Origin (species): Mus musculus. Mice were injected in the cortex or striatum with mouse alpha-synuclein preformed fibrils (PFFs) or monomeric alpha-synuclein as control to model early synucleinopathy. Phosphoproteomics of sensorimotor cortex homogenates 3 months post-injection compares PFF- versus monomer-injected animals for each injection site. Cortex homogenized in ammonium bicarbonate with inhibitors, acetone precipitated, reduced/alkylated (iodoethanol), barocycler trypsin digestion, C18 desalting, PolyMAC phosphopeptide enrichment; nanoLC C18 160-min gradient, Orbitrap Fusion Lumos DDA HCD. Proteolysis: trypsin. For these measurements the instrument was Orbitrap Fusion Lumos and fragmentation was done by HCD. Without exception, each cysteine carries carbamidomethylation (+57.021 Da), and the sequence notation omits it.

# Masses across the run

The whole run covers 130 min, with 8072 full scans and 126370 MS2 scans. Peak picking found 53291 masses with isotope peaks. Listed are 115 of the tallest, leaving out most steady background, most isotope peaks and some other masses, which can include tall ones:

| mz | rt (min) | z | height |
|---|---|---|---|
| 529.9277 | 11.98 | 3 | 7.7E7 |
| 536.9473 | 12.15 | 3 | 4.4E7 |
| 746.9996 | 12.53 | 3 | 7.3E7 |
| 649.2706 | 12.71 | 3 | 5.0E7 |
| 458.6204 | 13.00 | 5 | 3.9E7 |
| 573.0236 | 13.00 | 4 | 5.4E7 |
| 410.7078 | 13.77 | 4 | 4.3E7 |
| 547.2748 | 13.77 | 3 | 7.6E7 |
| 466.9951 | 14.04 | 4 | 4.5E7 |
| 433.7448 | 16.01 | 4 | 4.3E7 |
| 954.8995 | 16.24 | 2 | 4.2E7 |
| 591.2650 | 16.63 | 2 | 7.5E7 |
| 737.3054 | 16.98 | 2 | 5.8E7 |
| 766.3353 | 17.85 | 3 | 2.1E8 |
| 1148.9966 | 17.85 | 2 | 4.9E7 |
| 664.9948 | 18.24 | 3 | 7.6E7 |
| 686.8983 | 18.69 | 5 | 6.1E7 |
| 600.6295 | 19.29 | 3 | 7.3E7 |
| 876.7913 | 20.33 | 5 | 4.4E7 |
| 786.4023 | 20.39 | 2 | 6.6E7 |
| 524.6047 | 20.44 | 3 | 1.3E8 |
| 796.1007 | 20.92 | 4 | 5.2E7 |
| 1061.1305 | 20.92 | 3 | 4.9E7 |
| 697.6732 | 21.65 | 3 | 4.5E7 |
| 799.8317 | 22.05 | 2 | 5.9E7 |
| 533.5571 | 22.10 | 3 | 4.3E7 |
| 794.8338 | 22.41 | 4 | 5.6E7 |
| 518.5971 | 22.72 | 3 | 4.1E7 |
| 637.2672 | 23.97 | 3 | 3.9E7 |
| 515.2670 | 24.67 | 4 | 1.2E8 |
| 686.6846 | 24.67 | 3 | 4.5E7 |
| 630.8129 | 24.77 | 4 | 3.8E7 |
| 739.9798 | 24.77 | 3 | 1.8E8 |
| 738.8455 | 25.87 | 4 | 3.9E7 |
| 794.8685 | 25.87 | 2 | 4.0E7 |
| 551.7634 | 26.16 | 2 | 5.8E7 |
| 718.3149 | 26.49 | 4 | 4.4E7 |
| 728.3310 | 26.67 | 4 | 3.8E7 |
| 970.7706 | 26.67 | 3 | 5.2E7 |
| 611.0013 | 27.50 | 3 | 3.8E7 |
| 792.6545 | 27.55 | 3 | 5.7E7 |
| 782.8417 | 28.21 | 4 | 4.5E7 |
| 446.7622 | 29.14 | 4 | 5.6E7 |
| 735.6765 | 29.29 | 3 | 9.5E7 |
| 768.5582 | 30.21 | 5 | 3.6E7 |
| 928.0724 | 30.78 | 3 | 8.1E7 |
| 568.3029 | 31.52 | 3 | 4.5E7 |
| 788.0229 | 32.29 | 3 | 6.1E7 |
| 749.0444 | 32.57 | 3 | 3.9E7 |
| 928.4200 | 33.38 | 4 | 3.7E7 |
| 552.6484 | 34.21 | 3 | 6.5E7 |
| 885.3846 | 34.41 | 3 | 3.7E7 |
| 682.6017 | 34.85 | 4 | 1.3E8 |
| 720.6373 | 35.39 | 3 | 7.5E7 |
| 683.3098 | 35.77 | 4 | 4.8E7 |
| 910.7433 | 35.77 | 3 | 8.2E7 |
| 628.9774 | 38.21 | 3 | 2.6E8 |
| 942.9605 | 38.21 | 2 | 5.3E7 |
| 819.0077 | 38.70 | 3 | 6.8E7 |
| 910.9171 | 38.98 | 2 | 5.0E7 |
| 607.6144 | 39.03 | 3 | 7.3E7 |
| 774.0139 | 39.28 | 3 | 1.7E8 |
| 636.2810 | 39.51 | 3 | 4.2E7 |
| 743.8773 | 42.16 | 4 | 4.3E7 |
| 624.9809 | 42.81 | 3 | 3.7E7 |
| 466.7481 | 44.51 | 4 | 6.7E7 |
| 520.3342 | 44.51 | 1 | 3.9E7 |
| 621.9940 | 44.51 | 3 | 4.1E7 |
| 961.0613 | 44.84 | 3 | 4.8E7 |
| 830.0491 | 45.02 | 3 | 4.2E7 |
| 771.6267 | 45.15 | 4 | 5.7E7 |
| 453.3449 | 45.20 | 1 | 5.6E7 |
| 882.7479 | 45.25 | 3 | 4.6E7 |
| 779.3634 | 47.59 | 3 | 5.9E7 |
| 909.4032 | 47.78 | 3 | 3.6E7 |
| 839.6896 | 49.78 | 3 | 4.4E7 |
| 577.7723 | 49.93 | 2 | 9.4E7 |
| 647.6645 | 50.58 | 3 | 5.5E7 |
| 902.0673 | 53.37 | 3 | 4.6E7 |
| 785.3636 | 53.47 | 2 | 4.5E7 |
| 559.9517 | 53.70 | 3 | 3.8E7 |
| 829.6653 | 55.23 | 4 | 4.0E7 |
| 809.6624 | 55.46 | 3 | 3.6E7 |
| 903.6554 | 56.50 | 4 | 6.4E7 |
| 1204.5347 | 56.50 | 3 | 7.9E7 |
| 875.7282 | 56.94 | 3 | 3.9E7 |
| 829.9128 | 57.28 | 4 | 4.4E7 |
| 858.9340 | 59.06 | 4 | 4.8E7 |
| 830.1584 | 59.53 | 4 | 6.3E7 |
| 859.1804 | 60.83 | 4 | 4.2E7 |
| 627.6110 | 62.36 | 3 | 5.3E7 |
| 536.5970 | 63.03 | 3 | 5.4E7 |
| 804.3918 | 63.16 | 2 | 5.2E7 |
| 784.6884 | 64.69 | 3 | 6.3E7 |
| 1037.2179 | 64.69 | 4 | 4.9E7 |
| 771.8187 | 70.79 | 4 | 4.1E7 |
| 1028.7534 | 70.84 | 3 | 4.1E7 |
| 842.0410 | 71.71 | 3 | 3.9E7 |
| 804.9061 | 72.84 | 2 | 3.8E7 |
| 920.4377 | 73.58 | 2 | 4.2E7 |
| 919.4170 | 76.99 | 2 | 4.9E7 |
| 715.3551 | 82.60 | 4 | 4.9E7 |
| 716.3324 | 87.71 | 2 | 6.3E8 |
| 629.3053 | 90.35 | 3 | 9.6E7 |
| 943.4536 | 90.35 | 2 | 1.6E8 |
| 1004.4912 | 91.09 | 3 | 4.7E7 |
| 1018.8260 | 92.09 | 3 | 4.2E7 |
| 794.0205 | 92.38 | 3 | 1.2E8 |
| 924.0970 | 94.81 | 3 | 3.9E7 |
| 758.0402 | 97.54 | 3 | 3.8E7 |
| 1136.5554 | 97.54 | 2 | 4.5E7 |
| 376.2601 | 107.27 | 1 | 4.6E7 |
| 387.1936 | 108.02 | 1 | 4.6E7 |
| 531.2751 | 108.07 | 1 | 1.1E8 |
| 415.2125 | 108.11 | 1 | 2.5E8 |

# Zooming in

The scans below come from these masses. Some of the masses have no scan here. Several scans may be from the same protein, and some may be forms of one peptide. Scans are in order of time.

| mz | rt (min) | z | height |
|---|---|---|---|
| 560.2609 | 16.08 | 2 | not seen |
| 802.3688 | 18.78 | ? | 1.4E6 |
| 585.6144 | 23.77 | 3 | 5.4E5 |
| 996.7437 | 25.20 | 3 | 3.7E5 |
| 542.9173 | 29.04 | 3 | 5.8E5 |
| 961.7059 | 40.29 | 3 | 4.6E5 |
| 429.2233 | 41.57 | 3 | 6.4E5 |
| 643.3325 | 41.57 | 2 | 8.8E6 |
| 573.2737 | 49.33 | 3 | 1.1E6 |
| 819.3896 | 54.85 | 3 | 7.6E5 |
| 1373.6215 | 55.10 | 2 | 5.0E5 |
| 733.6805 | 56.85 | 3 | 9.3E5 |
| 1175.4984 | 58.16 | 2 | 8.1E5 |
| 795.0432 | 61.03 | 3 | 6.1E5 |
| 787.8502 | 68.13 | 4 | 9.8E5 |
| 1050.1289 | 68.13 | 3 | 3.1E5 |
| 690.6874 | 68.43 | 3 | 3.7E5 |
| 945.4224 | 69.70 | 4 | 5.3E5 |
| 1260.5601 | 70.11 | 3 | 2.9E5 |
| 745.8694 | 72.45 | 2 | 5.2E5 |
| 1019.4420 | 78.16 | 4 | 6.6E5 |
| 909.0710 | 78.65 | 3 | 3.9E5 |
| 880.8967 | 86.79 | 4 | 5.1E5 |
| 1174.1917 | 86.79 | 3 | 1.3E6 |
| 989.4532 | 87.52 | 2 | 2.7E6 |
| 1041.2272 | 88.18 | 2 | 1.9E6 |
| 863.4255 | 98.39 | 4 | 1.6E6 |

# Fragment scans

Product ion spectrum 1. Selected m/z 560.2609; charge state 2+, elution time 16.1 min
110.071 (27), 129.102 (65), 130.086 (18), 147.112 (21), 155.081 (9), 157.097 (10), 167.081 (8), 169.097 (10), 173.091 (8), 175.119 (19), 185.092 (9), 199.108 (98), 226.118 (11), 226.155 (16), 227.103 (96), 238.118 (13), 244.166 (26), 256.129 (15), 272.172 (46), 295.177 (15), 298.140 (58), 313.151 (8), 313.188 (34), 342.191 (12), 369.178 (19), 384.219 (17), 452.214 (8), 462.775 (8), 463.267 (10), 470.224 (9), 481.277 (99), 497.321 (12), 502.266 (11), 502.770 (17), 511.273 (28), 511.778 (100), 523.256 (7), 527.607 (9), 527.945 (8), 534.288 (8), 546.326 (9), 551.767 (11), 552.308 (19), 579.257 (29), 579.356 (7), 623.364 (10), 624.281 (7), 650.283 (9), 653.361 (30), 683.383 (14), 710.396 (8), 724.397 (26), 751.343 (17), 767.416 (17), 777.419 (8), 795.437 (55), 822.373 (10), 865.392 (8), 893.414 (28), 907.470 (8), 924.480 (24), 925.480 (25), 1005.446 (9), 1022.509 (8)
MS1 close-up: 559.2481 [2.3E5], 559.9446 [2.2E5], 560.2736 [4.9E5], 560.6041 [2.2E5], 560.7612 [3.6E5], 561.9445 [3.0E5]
Candidates, best first:
1. PEAATAPAS[Phospho]PK (confident, 99%)
Protein: Neural cell adhesion molecule 1 (Ncam1, P13595)
Peak annotations: y5-H3PO4 481.277; a2 199.108; b2 227.103; y1-H2O 129.102; b3 298.140; y9-H3PO4 795.437; y3-H3PO4 313.188; y7-H3PO4 653.361; y5 579.257; precursor-H3PO4²⁺ 511.273; y9 893.414; y2 244.166; y8-H3PO4 724.397; y10-H3PO4+i 925.480; y10-H3PO4 924.480; y1 147.112; y6-H3PO4 552.308; b4 369.178; y1-NH3 130.086; y4-H3PO4 384.219; y7 751.343; y2-H2O 226.155; int. AP 169.097; y8 822.373; int. AT-H2O 155.081; y6 650.283; b5 470.224; b5-H2O 452.214; int. AT 173.091; b6-H2O 523.256

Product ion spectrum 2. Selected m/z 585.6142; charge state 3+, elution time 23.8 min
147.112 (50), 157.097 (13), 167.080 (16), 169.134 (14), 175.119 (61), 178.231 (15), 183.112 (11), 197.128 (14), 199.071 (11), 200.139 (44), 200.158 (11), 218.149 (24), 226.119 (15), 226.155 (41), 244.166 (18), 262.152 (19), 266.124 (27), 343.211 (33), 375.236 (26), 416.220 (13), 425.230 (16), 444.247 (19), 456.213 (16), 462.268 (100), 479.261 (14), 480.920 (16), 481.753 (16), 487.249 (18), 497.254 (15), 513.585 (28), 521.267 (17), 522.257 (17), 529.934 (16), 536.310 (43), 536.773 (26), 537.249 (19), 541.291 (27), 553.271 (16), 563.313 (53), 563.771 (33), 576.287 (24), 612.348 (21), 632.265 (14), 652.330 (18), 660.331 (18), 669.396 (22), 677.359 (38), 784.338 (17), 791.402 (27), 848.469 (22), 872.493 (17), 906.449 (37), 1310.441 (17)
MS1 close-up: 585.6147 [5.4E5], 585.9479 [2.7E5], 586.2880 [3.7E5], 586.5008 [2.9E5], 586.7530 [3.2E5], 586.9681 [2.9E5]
Candidates, best first:
1. KLMHSSS[Phospho]LNNTSISR (tentative, 40%)
2. KLMHS[Phospho]SSLNNTSISR (doubtful, 30%)
3. KLMHSS[Phospho]SLNNTSISR (doubtful, 25%)
Protein: Phosphodiesterase (Pde4b, B1AWC9)
Peak annotations for the first candidate: y4 462.268; y1 175.119; y5 563.313; y6 677.359; y7 791.402; y3 375.236; y2 262.152; y6-NH3 660.331

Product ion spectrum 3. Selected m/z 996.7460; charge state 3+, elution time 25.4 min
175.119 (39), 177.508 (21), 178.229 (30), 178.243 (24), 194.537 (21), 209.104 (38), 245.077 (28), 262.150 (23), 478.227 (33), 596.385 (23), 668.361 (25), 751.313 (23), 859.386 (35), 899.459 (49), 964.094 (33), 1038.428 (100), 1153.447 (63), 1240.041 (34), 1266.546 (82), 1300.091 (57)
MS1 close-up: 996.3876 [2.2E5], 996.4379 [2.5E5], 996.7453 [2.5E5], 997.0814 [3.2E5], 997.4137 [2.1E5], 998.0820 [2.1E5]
Candidates, best first:
1. EDAPPEDKESES[Phospho]EAKLDGETASDSESR (tentative, 45%)
2. EDAPPEDKES[Phospho]ESEAKLDGETASDSESR (tentative, 45%)
Protein: Phosphatidate cytidylyltransferase 2 (Cds2, Q99L43)
Peak annotations for the first candidate: y10 1038.428; y12 1266.546; y11 1153.447; y1 175.119; precursor-H3PO4³⁺ 964.094; y4 478.227; b2 245.077; y7 751.313; y2 262.150

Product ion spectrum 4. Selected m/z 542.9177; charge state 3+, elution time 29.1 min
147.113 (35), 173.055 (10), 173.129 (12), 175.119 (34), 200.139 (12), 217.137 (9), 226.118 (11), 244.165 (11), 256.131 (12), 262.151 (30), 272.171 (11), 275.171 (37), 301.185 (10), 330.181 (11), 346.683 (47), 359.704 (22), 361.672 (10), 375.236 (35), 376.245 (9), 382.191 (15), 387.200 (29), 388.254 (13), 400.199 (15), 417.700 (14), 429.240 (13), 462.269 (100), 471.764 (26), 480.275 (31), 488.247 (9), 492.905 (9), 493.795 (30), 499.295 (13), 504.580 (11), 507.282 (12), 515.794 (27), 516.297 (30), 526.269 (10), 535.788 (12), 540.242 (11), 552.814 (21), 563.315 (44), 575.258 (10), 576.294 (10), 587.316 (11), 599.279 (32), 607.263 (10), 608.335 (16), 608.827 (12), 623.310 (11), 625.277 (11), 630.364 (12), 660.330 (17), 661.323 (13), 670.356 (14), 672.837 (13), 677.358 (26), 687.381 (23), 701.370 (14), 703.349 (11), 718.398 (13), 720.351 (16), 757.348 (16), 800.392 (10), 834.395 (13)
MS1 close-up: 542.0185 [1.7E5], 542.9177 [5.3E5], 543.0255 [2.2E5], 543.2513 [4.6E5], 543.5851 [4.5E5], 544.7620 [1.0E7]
Candidates, best first:
1. LMHSSS[Phospho]LNNTSISR (tentative, 55%)
2. LMHSS[Phospho]SLNNTSISR (doubtful, 25%)
3. LMHS[Phospho]SSLNNTSISR (doubtful, 20%)
Protein: Phosphodiesterase (Pde4b, B1AWC9)
Peak annotations for the first candidate: y4 462.269; y5 563.315; y3 375.236; y1 175.119; y2 262.151; y7-H2O²⁺ 387.200; y6 677.358; y6-NH3 660.330; b3 382.191; y6-H2O²⁺ 330.181; b6-H3PO4 625.277; a2 217.137

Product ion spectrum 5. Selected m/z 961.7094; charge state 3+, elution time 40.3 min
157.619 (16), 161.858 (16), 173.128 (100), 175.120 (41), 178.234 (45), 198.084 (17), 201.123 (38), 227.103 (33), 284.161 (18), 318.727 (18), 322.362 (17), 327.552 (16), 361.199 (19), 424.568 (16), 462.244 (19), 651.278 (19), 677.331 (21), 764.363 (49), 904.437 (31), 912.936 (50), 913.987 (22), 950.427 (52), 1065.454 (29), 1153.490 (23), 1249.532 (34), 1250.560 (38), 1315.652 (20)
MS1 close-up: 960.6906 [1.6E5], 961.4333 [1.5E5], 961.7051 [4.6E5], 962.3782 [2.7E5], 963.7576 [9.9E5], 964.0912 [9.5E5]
Candidates, best first:
1. SLEPES[Phospho]QQSSAENS[Phospho]PSDGESSQTWR (doubtful, 25%)
2. SLEPESQQS[Phospho]SAENS[Phospho]PSDGESSQTWR (doubtful, 20%)
3. SLEPESQQSS[Phospho]AENS[Phospho]PSDGESSQTWR (doubtful, 20%)
Protein: Protein HID1 (Hid1, Q8R1F6), if the peptide is right
Peak annotations for the first candidate: a2 173.128; y8 950.427; y6 764.363; y1 175.120; b2 201.123; y11 1249.532; int. EP 227.103; y9 1065.454; y5 677.331; y3 462.244; y2 361.199

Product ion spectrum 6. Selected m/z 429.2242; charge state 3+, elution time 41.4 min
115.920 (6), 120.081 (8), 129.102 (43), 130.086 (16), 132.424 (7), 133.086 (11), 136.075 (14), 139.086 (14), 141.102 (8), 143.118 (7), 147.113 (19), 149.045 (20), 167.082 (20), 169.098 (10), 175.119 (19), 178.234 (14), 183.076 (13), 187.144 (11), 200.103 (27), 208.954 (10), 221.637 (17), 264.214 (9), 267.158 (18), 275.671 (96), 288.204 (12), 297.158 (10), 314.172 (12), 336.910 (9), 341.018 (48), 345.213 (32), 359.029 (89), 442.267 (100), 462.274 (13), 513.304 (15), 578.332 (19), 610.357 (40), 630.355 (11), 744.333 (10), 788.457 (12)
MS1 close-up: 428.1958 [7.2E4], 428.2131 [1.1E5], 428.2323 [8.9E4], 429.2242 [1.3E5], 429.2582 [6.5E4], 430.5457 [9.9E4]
Candidates, best first:
1. AQLVS[Phospho]PPAPPTK (confident, 99%)
Protein: WAS/WASL-interacting protein family member 3 (Wipf3, P0C7L0)
Peak annotations: y4 442.267; y1-H2O 129.102; y6 610.357; y3 345.213; b2 200.103; y1 147.113; b6-H3PO4 578.332; y4²⁺ 221.637; y1-NH3 130.086; y5 513.304; b2-NH3 183.076

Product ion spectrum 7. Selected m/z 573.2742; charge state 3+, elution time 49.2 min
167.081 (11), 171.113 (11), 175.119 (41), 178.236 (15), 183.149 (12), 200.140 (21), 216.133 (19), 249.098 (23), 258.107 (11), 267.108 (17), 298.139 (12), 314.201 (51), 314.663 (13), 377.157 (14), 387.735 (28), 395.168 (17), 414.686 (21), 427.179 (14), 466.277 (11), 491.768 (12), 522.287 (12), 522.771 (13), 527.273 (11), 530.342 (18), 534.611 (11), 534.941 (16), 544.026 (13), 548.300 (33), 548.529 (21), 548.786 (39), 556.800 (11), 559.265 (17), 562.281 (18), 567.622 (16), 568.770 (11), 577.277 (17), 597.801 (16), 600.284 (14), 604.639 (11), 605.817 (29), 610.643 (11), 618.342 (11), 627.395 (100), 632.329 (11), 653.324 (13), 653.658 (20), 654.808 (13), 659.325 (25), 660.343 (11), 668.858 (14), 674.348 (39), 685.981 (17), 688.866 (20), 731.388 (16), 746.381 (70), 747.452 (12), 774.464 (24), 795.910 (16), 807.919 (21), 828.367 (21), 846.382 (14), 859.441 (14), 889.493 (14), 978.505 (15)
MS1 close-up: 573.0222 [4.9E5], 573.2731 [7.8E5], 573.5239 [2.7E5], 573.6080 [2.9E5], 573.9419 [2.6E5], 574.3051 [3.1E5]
Candidates, best first:
1. EHQIS[Phospho]PGDFPNLKR (confident, 99%)
Protein: EH domain-containing protein 3 (Ehd3, Q9QXY6)
Peak annotations: y5 627.395; y5²⁺ 314.201; y1 175.119; y6²⁺ 387.735; y6 774.464; b2-H2O 249.098; y3-NH3²⁺ 200.140; y4 530.342; b3 395.168; b2 267.108; b5-H3PO4 577.277; y7 889.493; b8-H3PO4 846.382; b3-H2O 377.157; y11-H2O²⁺ 653.324; y9²⁺ 522.287; y10-H3PO4²⁺ 556.800

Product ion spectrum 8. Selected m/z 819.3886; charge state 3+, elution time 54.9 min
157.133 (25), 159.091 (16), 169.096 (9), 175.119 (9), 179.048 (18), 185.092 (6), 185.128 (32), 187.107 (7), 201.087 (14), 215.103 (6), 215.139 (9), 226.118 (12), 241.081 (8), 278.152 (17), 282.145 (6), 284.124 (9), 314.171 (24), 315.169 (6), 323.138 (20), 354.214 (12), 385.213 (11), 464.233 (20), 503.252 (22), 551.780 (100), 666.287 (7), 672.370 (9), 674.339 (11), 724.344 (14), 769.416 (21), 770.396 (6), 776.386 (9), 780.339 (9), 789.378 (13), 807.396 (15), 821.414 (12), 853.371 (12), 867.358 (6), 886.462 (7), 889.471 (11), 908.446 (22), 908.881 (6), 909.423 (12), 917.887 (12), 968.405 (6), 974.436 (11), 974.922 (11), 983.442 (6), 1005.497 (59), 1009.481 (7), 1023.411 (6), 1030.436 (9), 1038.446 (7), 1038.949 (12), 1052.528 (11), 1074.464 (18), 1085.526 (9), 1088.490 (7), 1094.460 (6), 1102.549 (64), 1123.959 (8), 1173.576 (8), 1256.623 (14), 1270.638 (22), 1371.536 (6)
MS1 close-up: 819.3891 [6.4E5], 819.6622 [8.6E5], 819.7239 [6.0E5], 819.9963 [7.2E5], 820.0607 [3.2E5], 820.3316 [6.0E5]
Candidates, best first:
1. GPES[Phospho]PQKTPPSPAPPSFEEQLR (tentative, 50%)
2. GPESPQKT[Phospho]PPSPAPPSFEEQLR (doubtful, 30%)
3. GPESPQKTPPS[Phospho]PAPPSFEEQLR (doubtful, 10%)
Protein: Ankyrin repeat domain-containing protein 13D (Ankrd13d, Q6PD24)
Peak annotations for the first candidate: y9²⁺ 551.780; y9 1102.549; y8 1005.497; y11 1270.638; y8²⁺ 503.252; y7 908.446; b8-H3PO4 807.396; b13-H3PO4 1256.623; y6 821.414; int. PQK 354.214; int. PQ 226.118; y5 674.339; int. PA 169.096; y9-NH3 1085.526; y14²⁺ 776.386; b3 284.124; y1 175.119; y10 1173.576; int. PPS 282.145; int. PS 185.092

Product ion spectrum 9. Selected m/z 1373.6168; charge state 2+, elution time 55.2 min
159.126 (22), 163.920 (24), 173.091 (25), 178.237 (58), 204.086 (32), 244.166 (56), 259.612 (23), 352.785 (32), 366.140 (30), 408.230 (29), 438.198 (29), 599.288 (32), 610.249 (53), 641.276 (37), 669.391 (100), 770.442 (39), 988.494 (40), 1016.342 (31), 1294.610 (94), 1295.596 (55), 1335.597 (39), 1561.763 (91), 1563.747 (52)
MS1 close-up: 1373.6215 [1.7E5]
Candidates, best first:
1. TASISSS[Phospho]PSEGTPAVGSYGCTPQSLPK (doubtful, 20%)
2. TASISSSPSEGT[Phospho]PAVGSYGCTPQSLPK (doubtful, 10%)
3. TASIS[Phospho]SSPSEGTPAVGSYGCTPQSLPK (doubtful, 10%)
4. TAS[Phospho]ISSSPSEGTPAVGSYGCTPQSLPK (doubtful, 5%)
Protein: La-related protein 1 (Larp1, Q6ZQ58), if the peptide is right
Peak annotations for the first candidate: y6 669.391; y12 1294.610; y15 1561.763; y2 244.166; y7 770.442; b2 173.091

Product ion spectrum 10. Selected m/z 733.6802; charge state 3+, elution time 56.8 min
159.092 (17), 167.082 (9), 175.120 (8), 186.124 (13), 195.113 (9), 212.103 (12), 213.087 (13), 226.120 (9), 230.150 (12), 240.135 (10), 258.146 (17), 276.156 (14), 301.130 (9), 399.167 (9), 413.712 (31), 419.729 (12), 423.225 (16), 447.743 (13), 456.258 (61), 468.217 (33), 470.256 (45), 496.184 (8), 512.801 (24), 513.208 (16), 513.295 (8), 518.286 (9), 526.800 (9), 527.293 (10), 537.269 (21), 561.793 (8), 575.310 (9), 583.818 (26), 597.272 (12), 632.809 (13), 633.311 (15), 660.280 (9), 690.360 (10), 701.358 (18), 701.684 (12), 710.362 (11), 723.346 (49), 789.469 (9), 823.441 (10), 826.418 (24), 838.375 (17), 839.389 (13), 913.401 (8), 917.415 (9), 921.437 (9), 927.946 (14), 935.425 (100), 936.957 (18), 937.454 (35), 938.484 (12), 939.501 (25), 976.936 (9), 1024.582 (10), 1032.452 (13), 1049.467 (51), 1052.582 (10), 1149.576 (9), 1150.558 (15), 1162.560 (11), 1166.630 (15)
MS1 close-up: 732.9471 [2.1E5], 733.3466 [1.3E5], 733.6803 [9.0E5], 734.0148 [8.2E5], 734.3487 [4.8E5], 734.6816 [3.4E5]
Candidates, best first:
1. TKENRQS[Phospho]IINPDWNFEK (fairly confident, 85%)
2. T[Phospho]KENRQSIINPDWNFEK (doubtful, 15%)
Protein: Vesicle-fusing ATPase (Nsf, P46460)
Peak annotations for the first candidate: y7 935.425; y8 1049.467; y5 723.346; b8-H3PO4²⁺ 470.256; y7²⁺ 468.217; b7-H3PO4²⁺ 413.712; b10-H3PO4²⁺ 583.818; b8-H3PO4 939.501; b7-H3PO4 826.418; y4 537.269; y2-H2O 258.146; imm W 159.092; y6 838.375; y3 423.225; int. NPDW 513.208; b9 1150.558; b10-H3PO4 1166.630; b10²⁺+i 633.311; y2 276.156; b10²⁺ 632.809; y8-NH3 1032.452; int. PD 213.087; int. NP 212.103; b2 230.150; y9 1162.560; b9-H3PO4 1052.582; int. PDWNF 660.280; b9-H3PO4²⁺ 526.800; int. WN 301.130; y7-H2O 917.415; int. PDW 399.167; y15-NH3²⁺ 976.936

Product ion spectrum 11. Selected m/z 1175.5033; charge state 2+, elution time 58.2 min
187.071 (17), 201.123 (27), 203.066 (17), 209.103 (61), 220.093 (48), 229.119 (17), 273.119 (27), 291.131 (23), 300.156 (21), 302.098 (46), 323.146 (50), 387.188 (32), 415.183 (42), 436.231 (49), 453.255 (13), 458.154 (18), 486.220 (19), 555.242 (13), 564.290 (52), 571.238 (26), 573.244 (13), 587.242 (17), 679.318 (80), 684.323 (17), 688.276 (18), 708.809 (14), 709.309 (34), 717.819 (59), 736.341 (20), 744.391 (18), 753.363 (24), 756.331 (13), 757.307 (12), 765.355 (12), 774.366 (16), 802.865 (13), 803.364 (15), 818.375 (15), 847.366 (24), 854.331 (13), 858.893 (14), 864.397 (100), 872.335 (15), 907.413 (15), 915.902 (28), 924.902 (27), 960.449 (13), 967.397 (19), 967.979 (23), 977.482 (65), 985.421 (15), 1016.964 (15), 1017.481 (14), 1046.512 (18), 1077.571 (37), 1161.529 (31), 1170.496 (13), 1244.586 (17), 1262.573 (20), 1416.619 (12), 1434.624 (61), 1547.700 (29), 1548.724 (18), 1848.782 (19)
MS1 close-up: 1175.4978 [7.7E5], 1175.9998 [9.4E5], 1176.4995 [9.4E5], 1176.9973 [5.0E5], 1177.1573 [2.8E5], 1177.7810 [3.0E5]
Candidates, best first:
1. AHNLQDGQLS[Phospho]DTGDLGEDIASN (leaning, 75%)
2. AHNLQDGQLSDT[Phospho]GDLGEDIASN (doubtful, 25%)
Protein: Kinesin-like protein KIF21A (Kif21a, Q9QXL2)
Peak annotations for the first candidate: b8 864.397; b6 679.318; b9 977.482; b14-H3PO4 1434.624; b2 209.103; b14-H3PO4²⁺ 717.819; b5 564.290; b3 323.146; b4 436.231; y2 220.093; int. GED 302.098; int. DLGE 415.183; y4-NH3 387.188; b11-H3PO4 1161.529; b15-H3PO4 1547.700; y3-H2O 273.119; b18-H3PO4²⁺ 924.902; int. DL-CO 201.123; b8-NH3 847.366; y3 291.131; int. LGE 300.156; b12-H3PO4 1262.573; b7 736.341; b10-H3PO4 1046.512; y7-NH3 688.276; y2-NH3 203.066; int. GE 187.071; int. DL 229.119; b15-H3PO4²⁺ 774.366; b16-H3PO4²⁺+i 803.364; b20-H3PO4²⁺ 1016.964; b16-H3PO4²⁺ 802.865; b9-NH3 960.449

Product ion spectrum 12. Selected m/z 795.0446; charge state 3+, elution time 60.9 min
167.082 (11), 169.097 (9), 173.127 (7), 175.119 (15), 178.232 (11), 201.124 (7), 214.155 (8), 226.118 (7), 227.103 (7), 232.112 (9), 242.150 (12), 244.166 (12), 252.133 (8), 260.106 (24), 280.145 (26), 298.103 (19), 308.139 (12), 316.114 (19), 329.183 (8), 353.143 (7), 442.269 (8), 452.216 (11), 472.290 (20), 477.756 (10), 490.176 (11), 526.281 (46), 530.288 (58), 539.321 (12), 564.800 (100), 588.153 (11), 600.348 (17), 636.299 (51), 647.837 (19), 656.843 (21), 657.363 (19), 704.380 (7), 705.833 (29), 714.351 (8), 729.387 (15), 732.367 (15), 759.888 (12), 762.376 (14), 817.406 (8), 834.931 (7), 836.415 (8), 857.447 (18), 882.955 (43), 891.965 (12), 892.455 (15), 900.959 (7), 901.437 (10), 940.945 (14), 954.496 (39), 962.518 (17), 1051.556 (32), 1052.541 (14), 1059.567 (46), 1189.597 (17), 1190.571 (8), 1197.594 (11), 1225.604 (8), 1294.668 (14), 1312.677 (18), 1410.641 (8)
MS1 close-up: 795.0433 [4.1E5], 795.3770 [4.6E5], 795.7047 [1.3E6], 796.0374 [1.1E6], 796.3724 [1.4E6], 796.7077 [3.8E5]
Candidates, best first:
1. VCVGS[Phospho]PPGPGLGSSPPGAEGAPSLR (tentative, 40%)
2. VCVGSPPGPGLGSS[Phospho]PPGAEGAPSLR (doubtful, 30%)
3. VCVGSPPGPGLGS[Phospho]SPPGAEGAPSLR (doubtful, 15%)
Protein: Serine/threonine-protein kinase ULK2 (Ulk2, Q9QY01)
Peak annotations for the first candidate: y11²⁺ 526.281; y10 954.496; y11 1051.556; b2 260.106; y4 472.290; y9 857.447; y6 600.348; y7 729.387; y20-NH3²⁺ 892.455; y1 175.119; precursor-H3PO4³⁺ 762.376; y20-H2O²⁺ 891.965; int. PPGAE 452.216; y10²⁺ 477.756; a2 232.112; int. PPG 252.133; y13 1225.604; y20²⁺ 900.959; int. PGA 226.118

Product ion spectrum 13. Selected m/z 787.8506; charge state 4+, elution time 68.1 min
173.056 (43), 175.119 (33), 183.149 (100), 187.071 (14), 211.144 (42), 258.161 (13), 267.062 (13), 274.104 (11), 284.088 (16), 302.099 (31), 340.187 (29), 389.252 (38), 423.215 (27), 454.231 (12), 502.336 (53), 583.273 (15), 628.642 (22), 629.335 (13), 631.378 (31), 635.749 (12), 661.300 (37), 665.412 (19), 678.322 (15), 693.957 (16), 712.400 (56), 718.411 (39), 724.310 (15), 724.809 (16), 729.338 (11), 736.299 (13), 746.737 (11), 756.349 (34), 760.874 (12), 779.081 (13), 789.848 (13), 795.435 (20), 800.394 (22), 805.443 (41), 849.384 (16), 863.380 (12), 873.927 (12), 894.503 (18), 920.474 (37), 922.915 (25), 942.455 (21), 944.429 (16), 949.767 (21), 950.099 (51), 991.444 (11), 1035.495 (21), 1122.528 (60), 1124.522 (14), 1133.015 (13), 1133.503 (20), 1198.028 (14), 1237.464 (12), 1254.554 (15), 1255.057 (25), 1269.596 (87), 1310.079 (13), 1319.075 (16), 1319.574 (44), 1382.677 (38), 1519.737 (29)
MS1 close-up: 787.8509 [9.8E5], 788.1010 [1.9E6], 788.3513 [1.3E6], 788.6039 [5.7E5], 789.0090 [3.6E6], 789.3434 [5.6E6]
Candidates, best first:
1. DGEPIENEEEDDEKHIFSDDSSELTIR (confident, 99%)
Protein: Neural cell adhesion molecule 1 (Ncam1, P13595)
Peak annotations: int. PI-CO 183.149; y11 1269.596; y10 1122.528; y4 502.336; y24³⁺+i 950.099; y22²⁺+i 1319.574; b2 173.056; int. PI 211.144; y7 805.443; y6 718.411; y3 389.252; y12 1382.677; y8 920.474; y1 175.119; y5 631.378; b3 302.099; y13 1519.737; int. EPI 340.187; y21²⁺+i 1255.057; y24³⁺ 949.767; y9 1035.495; b3-H2O 284.088; y22²⁺ 1319.075; int. PIENE 583.273; y21²⁺ 1254.554; int. GE 187.071; y19²⁺ 1133.015; y22-H2O²⁺ 1310.079; int. PIEN 454.231; a3 274.104

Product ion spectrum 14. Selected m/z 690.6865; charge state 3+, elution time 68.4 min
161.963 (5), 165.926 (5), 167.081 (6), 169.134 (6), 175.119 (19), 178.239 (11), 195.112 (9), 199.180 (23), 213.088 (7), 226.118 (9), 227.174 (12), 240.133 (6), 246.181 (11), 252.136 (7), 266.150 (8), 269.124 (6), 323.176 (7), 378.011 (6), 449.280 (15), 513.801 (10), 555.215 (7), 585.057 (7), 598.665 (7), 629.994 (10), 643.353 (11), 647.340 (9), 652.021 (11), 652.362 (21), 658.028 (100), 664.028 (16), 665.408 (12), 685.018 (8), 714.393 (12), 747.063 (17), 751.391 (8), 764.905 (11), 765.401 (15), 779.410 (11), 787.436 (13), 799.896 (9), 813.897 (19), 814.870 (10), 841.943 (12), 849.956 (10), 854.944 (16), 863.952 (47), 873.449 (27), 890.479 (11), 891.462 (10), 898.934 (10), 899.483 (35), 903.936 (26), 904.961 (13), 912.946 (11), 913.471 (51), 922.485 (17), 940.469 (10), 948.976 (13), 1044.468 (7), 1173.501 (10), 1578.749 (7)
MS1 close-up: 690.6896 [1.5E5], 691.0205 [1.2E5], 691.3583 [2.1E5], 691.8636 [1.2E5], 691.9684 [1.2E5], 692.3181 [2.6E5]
Candidates, best first:
1. LLS[Phospho]FRSMEETRPVPTVK (leaning, 70%)
2. LLSFRS[Phospho]MEETRPVPTVK (doubtful, 20%)
Protein: Zinc finger ZZ-type and EF-hand domain-containing protein 1 (Zzef1, Q5SSH7)
Peak annotations for the first candidate: precursor-H3PO4³⁺ 658.028; b16-H3PO4²⁺ 913.471; b15-H3PO4²⁺ 863.952; y15-H3PO4²⁺ 873.449; b15-H2O²⁺ 903.936; a2 199.180; b13²⁺ 813.897; y13²⁺ 765.401; y8²⁺ 449.280; b2 227.174; y2 246.181; b13-H3PO4²⁺ 764.905; b15²⁺ 912.946; y9²⁺ 513.801; b9 1173.501; precursor-NH3³⁺ 685.018; b8 1044.468

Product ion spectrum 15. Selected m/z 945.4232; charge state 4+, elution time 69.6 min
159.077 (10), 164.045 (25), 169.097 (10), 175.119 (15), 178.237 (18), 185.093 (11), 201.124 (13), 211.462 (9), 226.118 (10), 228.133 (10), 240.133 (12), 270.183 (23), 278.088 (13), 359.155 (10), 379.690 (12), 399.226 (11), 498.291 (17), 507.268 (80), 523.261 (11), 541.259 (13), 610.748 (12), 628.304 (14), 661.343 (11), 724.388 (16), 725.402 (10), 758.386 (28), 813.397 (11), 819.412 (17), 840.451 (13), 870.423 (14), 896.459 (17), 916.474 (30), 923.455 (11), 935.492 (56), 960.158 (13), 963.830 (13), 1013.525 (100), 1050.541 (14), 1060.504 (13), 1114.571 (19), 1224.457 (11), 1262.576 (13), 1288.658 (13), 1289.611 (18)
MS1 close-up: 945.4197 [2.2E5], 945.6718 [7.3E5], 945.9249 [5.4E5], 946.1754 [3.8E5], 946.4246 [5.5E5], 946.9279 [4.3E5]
Candidates, best first: not identified

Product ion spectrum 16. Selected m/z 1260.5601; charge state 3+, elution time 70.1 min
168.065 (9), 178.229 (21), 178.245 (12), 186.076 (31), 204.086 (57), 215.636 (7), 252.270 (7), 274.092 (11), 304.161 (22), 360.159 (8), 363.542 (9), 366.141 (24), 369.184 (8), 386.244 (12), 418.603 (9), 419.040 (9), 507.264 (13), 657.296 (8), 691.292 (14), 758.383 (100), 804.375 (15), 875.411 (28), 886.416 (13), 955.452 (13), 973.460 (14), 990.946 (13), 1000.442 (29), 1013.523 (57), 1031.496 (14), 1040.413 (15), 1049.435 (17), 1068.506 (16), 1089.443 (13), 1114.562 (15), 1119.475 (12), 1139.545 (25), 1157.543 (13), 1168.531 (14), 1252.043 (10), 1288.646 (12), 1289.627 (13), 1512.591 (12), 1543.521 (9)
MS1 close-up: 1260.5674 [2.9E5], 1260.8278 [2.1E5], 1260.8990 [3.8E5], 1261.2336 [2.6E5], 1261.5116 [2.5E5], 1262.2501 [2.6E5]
Candidates, best first: no reliable match

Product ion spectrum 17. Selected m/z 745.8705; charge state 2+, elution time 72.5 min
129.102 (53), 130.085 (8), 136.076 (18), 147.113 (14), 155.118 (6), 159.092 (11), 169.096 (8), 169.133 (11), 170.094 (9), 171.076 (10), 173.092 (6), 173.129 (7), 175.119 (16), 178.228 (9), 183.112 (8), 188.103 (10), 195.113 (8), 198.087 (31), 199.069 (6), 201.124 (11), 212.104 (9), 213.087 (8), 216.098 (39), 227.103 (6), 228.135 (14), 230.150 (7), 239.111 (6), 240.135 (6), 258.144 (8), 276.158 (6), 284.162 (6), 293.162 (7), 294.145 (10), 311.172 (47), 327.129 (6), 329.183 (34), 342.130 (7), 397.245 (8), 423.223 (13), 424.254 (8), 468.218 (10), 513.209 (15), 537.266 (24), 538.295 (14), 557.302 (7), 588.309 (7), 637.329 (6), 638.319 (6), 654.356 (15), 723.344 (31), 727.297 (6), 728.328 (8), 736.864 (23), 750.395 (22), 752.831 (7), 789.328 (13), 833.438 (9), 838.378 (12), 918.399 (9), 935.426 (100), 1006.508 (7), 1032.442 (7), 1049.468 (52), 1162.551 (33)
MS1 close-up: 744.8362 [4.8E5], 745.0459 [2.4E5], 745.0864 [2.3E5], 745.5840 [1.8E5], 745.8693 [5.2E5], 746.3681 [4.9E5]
Against scan 10, the neutral mass is about 708.29 Da lighter. Shared peaks include scan 10's y3, y4, y5, y6, y7, y7²⁺, y8 and y9.
Candidates, best first:
1. QSIINPDWNFEK (confident, 99%)
Protein: Vesicle-fusing ATPase (Nsf, P46460)
Peak annotations: y7 935.426; y1-H2O 129.102; y8 1049.468; b3-H2O 311.172; b2 216.098; b3 329.183; y9 1162.551; b2-H2O 198.087; y5 723.344; y4 537.266; precursor-H2O²⁺ 736.864; int. NPDW 513.209; b5-H2O 538.295; y1 147.113; int. IN 228.135; y3 423.223; y6 838.378; int. SI 201.124; imm W 159.092; a2 188.103; y7²⁺ 468.218; y7-NH3 918.399; int. NP 212.104; b4-H2O 424.254; y1-NH3 130.085; int. SI-H2O 183.112; int. PD 213.087; y2-H2O 258.144; int. SI-CO 173.129; y8-NH3 1032.442; y2 276.158; int. NPD 327.129; b2-NH3 199.069; y10²⁺ 638.319

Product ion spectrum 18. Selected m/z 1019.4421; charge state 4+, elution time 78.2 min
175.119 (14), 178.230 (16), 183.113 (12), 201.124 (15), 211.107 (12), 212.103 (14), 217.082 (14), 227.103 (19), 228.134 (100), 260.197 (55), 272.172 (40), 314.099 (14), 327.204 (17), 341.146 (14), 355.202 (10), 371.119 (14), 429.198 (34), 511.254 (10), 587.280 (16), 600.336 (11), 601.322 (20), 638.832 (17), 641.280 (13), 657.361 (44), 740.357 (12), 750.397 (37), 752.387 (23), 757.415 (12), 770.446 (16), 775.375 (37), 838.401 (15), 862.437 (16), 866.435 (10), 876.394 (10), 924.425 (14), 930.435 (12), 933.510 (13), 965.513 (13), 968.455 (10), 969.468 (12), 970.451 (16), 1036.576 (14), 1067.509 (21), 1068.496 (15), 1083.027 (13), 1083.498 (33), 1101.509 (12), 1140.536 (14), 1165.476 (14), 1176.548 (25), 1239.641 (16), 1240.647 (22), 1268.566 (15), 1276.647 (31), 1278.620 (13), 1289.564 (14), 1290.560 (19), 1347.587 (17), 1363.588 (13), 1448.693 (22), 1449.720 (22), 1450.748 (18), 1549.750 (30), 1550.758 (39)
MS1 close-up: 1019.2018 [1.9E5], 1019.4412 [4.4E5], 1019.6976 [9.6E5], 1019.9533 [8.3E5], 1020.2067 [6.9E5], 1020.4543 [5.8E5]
Candidates, best first:
1. AS[Phospho]APEKLSDGEYIS[Phospho]DGEEGEDAITGDTDKYLGPQDLK at M+1 (doubtful, 35%)
2. ASAPEKLS[Phospho]DGEYIS[Phospho]DGEEGEDAITGDTDKYLGPQDLK at M+1 (doubtful, 30%)
3. ASAPEKLS[Phospho]DGEY[Phospho]ISDGEEGEDAITGDTDKYLGPQDLK at M+1 (doubtful, 10%)
4. AS[Phospho]APEKLSDGEY[Phospho]ISDGEEGEDAITGDTDKYLGPQDLK at M+1 (doubtful, 10%)
Protein: 480-kDa ankyrinG (Ank3, W6PPR4)
Peak annotations for the first candidate: y2 260.197; y6 657.361; y14 1550.758; int. EDAI 429.198; y13 1449.720; b11-H3PO4 1067.509; y7 770.446; int. PQD 341.146; b11 1165.476; b3-H3PO4 212.103; y20²⁺ 1083.027; y8 933.510; y5 600.336

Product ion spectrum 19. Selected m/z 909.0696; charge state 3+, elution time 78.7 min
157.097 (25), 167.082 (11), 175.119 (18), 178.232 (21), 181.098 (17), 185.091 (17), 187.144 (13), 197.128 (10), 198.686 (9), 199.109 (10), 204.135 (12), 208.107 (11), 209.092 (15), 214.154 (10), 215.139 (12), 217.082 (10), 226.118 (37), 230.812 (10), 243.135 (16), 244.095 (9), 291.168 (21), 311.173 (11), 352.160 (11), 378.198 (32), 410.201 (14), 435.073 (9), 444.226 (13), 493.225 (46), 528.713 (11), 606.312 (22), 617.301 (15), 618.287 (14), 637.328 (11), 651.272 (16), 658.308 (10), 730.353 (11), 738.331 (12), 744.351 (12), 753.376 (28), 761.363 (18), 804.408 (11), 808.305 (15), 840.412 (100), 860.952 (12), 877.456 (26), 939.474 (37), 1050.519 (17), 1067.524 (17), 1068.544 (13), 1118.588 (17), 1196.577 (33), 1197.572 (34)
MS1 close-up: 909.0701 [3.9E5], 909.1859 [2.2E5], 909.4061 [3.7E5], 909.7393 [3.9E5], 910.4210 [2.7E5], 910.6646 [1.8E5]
Candidates, best first:
1. QPPSPQGS[Phospho]PEDDTLEQVSFLDSSGK (fairly confident, 85%)
2. QPPSPQGSPEDDT[Phospho]LEQVSFLDSSGK (doubtful, 10%)
Protein: 480-kDa ankyrinG (Ank3, W6PPR4)
Peak annotations for the first candidate: y8 840.412; y5 493.225; y9 939.474; b2 226.118; y11+i 1197.572; y11 1196.577; y4 378.198; y7 753.376; int. PS-CO 157.097; y6 606.312; y3 291.168; b8-H3PO4 761.363; int. PS 185.091; y10 1067.524; y10-NH3 1050.519; int. LE 243.135; b2-NH3 209.092; b6-H2O 617.301; b4 410.201; b6-NH3 618.287; int. TL-CO 187.144; y2 204.135; int. TL 215.139; int. PS-H2O 167.082; b2-H2O 208.107; int. TL-H2O 197.128; int. DT 217.082

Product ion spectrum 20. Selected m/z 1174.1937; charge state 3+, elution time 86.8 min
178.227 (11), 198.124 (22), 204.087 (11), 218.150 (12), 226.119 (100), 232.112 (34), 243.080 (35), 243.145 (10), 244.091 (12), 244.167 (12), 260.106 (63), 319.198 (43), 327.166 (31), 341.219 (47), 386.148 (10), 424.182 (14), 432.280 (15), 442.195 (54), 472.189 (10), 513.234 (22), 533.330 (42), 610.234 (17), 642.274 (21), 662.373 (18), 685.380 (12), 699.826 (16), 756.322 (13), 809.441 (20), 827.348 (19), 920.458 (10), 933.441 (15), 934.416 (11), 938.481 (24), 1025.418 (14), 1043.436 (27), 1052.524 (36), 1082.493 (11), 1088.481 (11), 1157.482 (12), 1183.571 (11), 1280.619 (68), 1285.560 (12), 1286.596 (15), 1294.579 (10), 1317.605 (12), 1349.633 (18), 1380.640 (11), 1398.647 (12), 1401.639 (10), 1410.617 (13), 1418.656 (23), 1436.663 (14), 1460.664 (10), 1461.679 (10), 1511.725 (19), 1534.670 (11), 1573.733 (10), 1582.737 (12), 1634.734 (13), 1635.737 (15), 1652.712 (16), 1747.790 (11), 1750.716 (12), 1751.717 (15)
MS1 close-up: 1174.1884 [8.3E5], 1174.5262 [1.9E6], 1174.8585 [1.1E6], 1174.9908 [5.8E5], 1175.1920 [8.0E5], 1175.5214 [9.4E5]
Candidates, best first:
1. VCPQTDAENATDNKLISESS[Phospho]PMNEFETLTAK (fairly confident, 90%)
2. VCPQTDAENATDNKLISES[Phospho]SPMNEFETLTAK (doubtful, 5%)
Protein: Kinesin-like protein KIF21A (Kif21a, Q9QXL2)
Peak annotations for the first candidate: y11 1280.619; b2 260.106; int. PQTD 442.195; y3 319.198; y5 533.330; y9 1052.524; a2 232.112; int. PQT 327.166; y8 938.481; int. PQTDA 513.234; int. PQTDAE 642.274; y7 809.441; y12-H3PO4 1349.633; y6 662.373; y4 432.280; y15+i 1751.717; y13-H3PO4 1436.663; y25²⁺ 1410.617; y2 218.150; y15 1750.716; y13 1534.670; y10 1183.571; int. CPQ 386.148; int. PMNE 472.189; y25-H2O²⁺ 1401.639

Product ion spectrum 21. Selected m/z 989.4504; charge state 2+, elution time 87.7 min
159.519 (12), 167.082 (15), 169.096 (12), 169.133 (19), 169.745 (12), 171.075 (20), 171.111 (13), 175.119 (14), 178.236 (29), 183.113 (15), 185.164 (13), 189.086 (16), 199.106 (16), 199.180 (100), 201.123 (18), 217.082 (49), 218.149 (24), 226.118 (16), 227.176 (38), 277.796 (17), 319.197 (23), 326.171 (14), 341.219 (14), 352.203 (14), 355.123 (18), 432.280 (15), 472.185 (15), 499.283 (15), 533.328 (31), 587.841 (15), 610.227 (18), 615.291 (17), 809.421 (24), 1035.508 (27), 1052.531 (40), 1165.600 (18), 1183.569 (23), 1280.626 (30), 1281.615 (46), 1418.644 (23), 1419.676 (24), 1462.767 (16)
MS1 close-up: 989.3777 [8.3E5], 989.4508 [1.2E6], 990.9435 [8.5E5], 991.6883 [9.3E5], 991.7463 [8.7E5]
Candidates, best first:
1. LISESS[Phospho]PMNEFETLTAK at M+1 (tentative, 55%)
2. LISES[Phospho]SPMNEFETLTAK at M+1 (doubtful, 30%)
3. LIS[Phospho]ESSPMNEFETLTAK at M+1 (doubtful, 5%)
Protein: Kinesin-like protein KIF21A (Kif21a, Q9QXL2)
Peak annotations for the first candidate: a2 199.180; y9 1052.531; b2 227.176; y5 533.328; y11 1280.626; y9-NH3 1035.508; y2 218.149; y10 1183.569; y3 319.197; y2-NH3 201.123; y4 432.280; int. PMNE 472.185

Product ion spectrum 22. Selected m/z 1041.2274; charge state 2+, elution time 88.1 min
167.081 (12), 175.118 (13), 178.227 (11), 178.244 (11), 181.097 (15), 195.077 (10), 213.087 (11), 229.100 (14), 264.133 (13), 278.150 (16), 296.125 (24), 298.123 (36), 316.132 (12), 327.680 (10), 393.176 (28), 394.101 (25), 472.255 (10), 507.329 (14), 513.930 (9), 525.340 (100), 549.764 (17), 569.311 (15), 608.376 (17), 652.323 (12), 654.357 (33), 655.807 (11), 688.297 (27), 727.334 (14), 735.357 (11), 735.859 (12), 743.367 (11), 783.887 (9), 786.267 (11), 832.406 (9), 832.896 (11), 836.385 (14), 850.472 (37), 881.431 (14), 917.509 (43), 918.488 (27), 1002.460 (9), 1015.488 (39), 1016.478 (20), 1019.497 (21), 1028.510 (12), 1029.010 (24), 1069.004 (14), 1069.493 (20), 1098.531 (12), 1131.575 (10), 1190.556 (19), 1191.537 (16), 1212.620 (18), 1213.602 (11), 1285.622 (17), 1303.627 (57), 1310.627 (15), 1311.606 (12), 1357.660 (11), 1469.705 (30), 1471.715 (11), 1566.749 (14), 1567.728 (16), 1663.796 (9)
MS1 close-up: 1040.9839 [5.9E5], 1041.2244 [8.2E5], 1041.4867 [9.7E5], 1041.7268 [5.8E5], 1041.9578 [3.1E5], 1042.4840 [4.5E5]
Candidates, best first: no peptide assigned

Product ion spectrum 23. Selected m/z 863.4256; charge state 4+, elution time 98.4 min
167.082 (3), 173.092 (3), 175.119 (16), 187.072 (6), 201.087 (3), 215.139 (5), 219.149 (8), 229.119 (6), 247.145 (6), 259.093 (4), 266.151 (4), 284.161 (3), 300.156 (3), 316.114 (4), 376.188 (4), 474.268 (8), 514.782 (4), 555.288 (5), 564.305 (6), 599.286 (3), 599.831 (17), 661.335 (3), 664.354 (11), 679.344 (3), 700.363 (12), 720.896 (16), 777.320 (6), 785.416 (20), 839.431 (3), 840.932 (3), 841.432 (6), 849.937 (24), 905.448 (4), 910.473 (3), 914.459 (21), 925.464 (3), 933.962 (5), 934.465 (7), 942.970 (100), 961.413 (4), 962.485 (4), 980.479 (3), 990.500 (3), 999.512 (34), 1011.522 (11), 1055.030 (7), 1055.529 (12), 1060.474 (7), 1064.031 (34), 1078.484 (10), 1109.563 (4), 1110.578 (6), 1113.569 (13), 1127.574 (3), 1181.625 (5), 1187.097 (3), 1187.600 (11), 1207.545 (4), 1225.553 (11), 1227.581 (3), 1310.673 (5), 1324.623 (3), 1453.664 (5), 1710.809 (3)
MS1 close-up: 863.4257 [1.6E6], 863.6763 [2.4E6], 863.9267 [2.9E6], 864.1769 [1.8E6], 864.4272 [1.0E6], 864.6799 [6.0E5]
Candidates, best first:
1. AEKTS[Phospho]PTPSVFVELGEEELEAVTARPEAVER (leaning, 75%)
2. AEKT[Phospho]SPTPSVFVELGEEELEAVTARPEAVER (doubtful, 15%)
3. AEKTSPT[Phospho]PSVFVELGEEELEAVTARPEAVER (doubtful, 10%)
Protein: Bcl-2-like protein 13 (Bcl2l13, P59017)
Peak annotations for the first candidate: y17²⁺ 942.970; y19²⁺ 1064.031; y18²⁺ 999.512; y15²⁺ 849.937; y16²⁺ 914.459; y14²⁺ 785.416; y11²⁺ 599.831; y13²⁺ 720.896; y1 175.119; y20²⁺ 1113.569; y19-NH3²⁺ 1055.529; y6 700.363; y12²⁺ 664.354; y9-NH3 1011.522; b11 1225.553; b10 1078.484; y4 474.268; int. VF-CO 219.149; y19-H2O²⁺ 1055.030; y17-NH3²⁺ 934.465; b10-H2O 1060.474; y15-NH3²⁺ 841.432; int. VE 229.119; b7-H2O 777.320; int. VF 247.145; int. GE 187.072; y11-NH3 1181.625; y17-H2O²⁺ 933.962; y12-NH3 1310.673; b13 1453.664; y16-H2O²⁺ 905.448; int. PSV-H2O 266.151; int. EE 259.093; b11-H2O 1207.545; int. GEE 316.114; int. FVE 376.188; y9²⁺ 514.782; y7-NH3 839.431; a2 173.092; y15-H2O²⁺ 840.932; y21²⁺ 1187.097; int. PSV 284.161; b11-H3PO4 1127.574; y18-H2O²⁺ 990.500; b12 1324.623; y8-NH3 910.473; int. ELG 300.156; b2 201.087

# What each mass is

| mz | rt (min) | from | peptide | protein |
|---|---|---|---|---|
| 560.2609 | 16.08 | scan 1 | PEAATAPAS[Phospho]PK | Ncam1 |
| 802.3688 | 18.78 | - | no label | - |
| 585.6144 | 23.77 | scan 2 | KLMHSSS[Phospho]LNNTSISR (site uncertain) | Pde4b |
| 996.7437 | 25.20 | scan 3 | EDAPPEDKESES[Phospho]EAKLDGETASDSESR (site uncertain) | Cds2 |
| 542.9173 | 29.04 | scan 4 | LMHSSS[Phospho]LNNTSISR (site uncertain) | Pde4b |
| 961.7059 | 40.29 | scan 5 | SLEPES[Phospho]QQSSAENS[Phospho]PSDGESSQTWR (only a guess) | Hid1, if the peptide is right |
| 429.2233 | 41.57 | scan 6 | AQLVS[Phospho]PPAPPTK | Wipf3 |
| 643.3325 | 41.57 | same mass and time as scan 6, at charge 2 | AQLVS[Phospho]PPAPPTK | Wipf3 |
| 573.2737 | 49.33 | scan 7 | EHQIS[Phospho]PGDFPNLKR | Ehd3 |
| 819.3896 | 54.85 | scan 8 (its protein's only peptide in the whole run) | GPES[Phospho]PQKTPPSPAPPSFEEQLR (site uncertain) | Ankrd13d (rests on one peptide) |
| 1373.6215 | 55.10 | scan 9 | TASISSS[Phospho]PSEGTPAVGSYGCTPQSLPK (only a guess) | Larp1, if the peptide is right |
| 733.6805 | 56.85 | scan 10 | TKENRQS[Phospho]IINPDWNFEK (site uncertain) | Nsf |
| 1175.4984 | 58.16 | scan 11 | AHNLQDGQLS[Phospho]DTGDLGEDIASN (site uncertain) | Kif21a |
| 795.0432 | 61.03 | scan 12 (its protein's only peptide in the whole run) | VCVGS[Phospho]PPGPGLGSSPPGAEGAPSLR (site uncertain) | Ulk2 (rests on one peptide) |
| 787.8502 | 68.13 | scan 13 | DGEPIENEEEDDEKHIFSDDSSELTIR | Ncam1 |
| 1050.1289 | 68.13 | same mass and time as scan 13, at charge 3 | DGEPIENEEEDDEKHIFSDDSSELTIR | Ncam1 |
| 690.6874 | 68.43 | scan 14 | LLS[Phospho]FRSMEETRPVPTVK (site uncertain) | Zzef1 |
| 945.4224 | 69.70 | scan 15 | no label | - |
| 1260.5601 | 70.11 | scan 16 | no label | - |
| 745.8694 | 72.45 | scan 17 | QSIINPDWNFEK | Nsf |
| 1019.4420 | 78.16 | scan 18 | AS[Phospho]APEKLSDGEYIS[Phospho]DGEEGEDAITGDTDKYLGPQDLK at M+1 (site uncertain) | Ank3 |
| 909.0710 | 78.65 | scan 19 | QPPSPQGS[Phospho]PEDDTLEQVSFLDSSGK (site uncertain) | Ank3 |
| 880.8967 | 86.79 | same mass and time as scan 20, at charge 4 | VCPQTDAENATDNKLISESS[Phospho]PMNEFETLTAK (site uncertain) | Kif21a |
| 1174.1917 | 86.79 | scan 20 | VCPQTDAENATDNKLISESS[Phospho]PMNEFETLTAK (site uncertain) | Kif21a |
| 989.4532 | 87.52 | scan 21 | LISESS[Phospho]PMNEFETLTAK at M+1 (site uncertain) | Kif21a |
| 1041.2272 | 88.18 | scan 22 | no label | - |
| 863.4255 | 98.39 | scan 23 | AEKTS[Phospho]PTPSVFVELGEEELEAVTARPEAVER (site uncertain) | Bcl2l13 |

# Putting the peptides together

- Scans 1 and 13: 2 peptides of Neural cell adhesion molecule 1 (Ncam1, P13595). These scans cover residues 250-276 and 997-1007 of its 1115 residues.
- Scans 2 and 4: 2 peptides of Phosphodiesterase (Pde4b, B1AWC9). These scans cover residues 313-327 of its 736 residues.
- Scans 10 and 17: 2 peptides of Vesicle-fusing ATPase (Nsf, P46460). These scans cover residues 201-217 of its 744 residues.
- Scans 11, 20 and 21: 3 peptides of Kinesin-like protein KIF21A (Kif21a, Q9QXL2). These scans cover residues 239-269 and 1651-1672 of its 1672 residues.
- Scans 18 and 19: 2 peptides of 480-kDa ankyrinG (Ank3, W6PPR4). These scans cover residues 854-890 and 3120-3144 of its 4332 residues.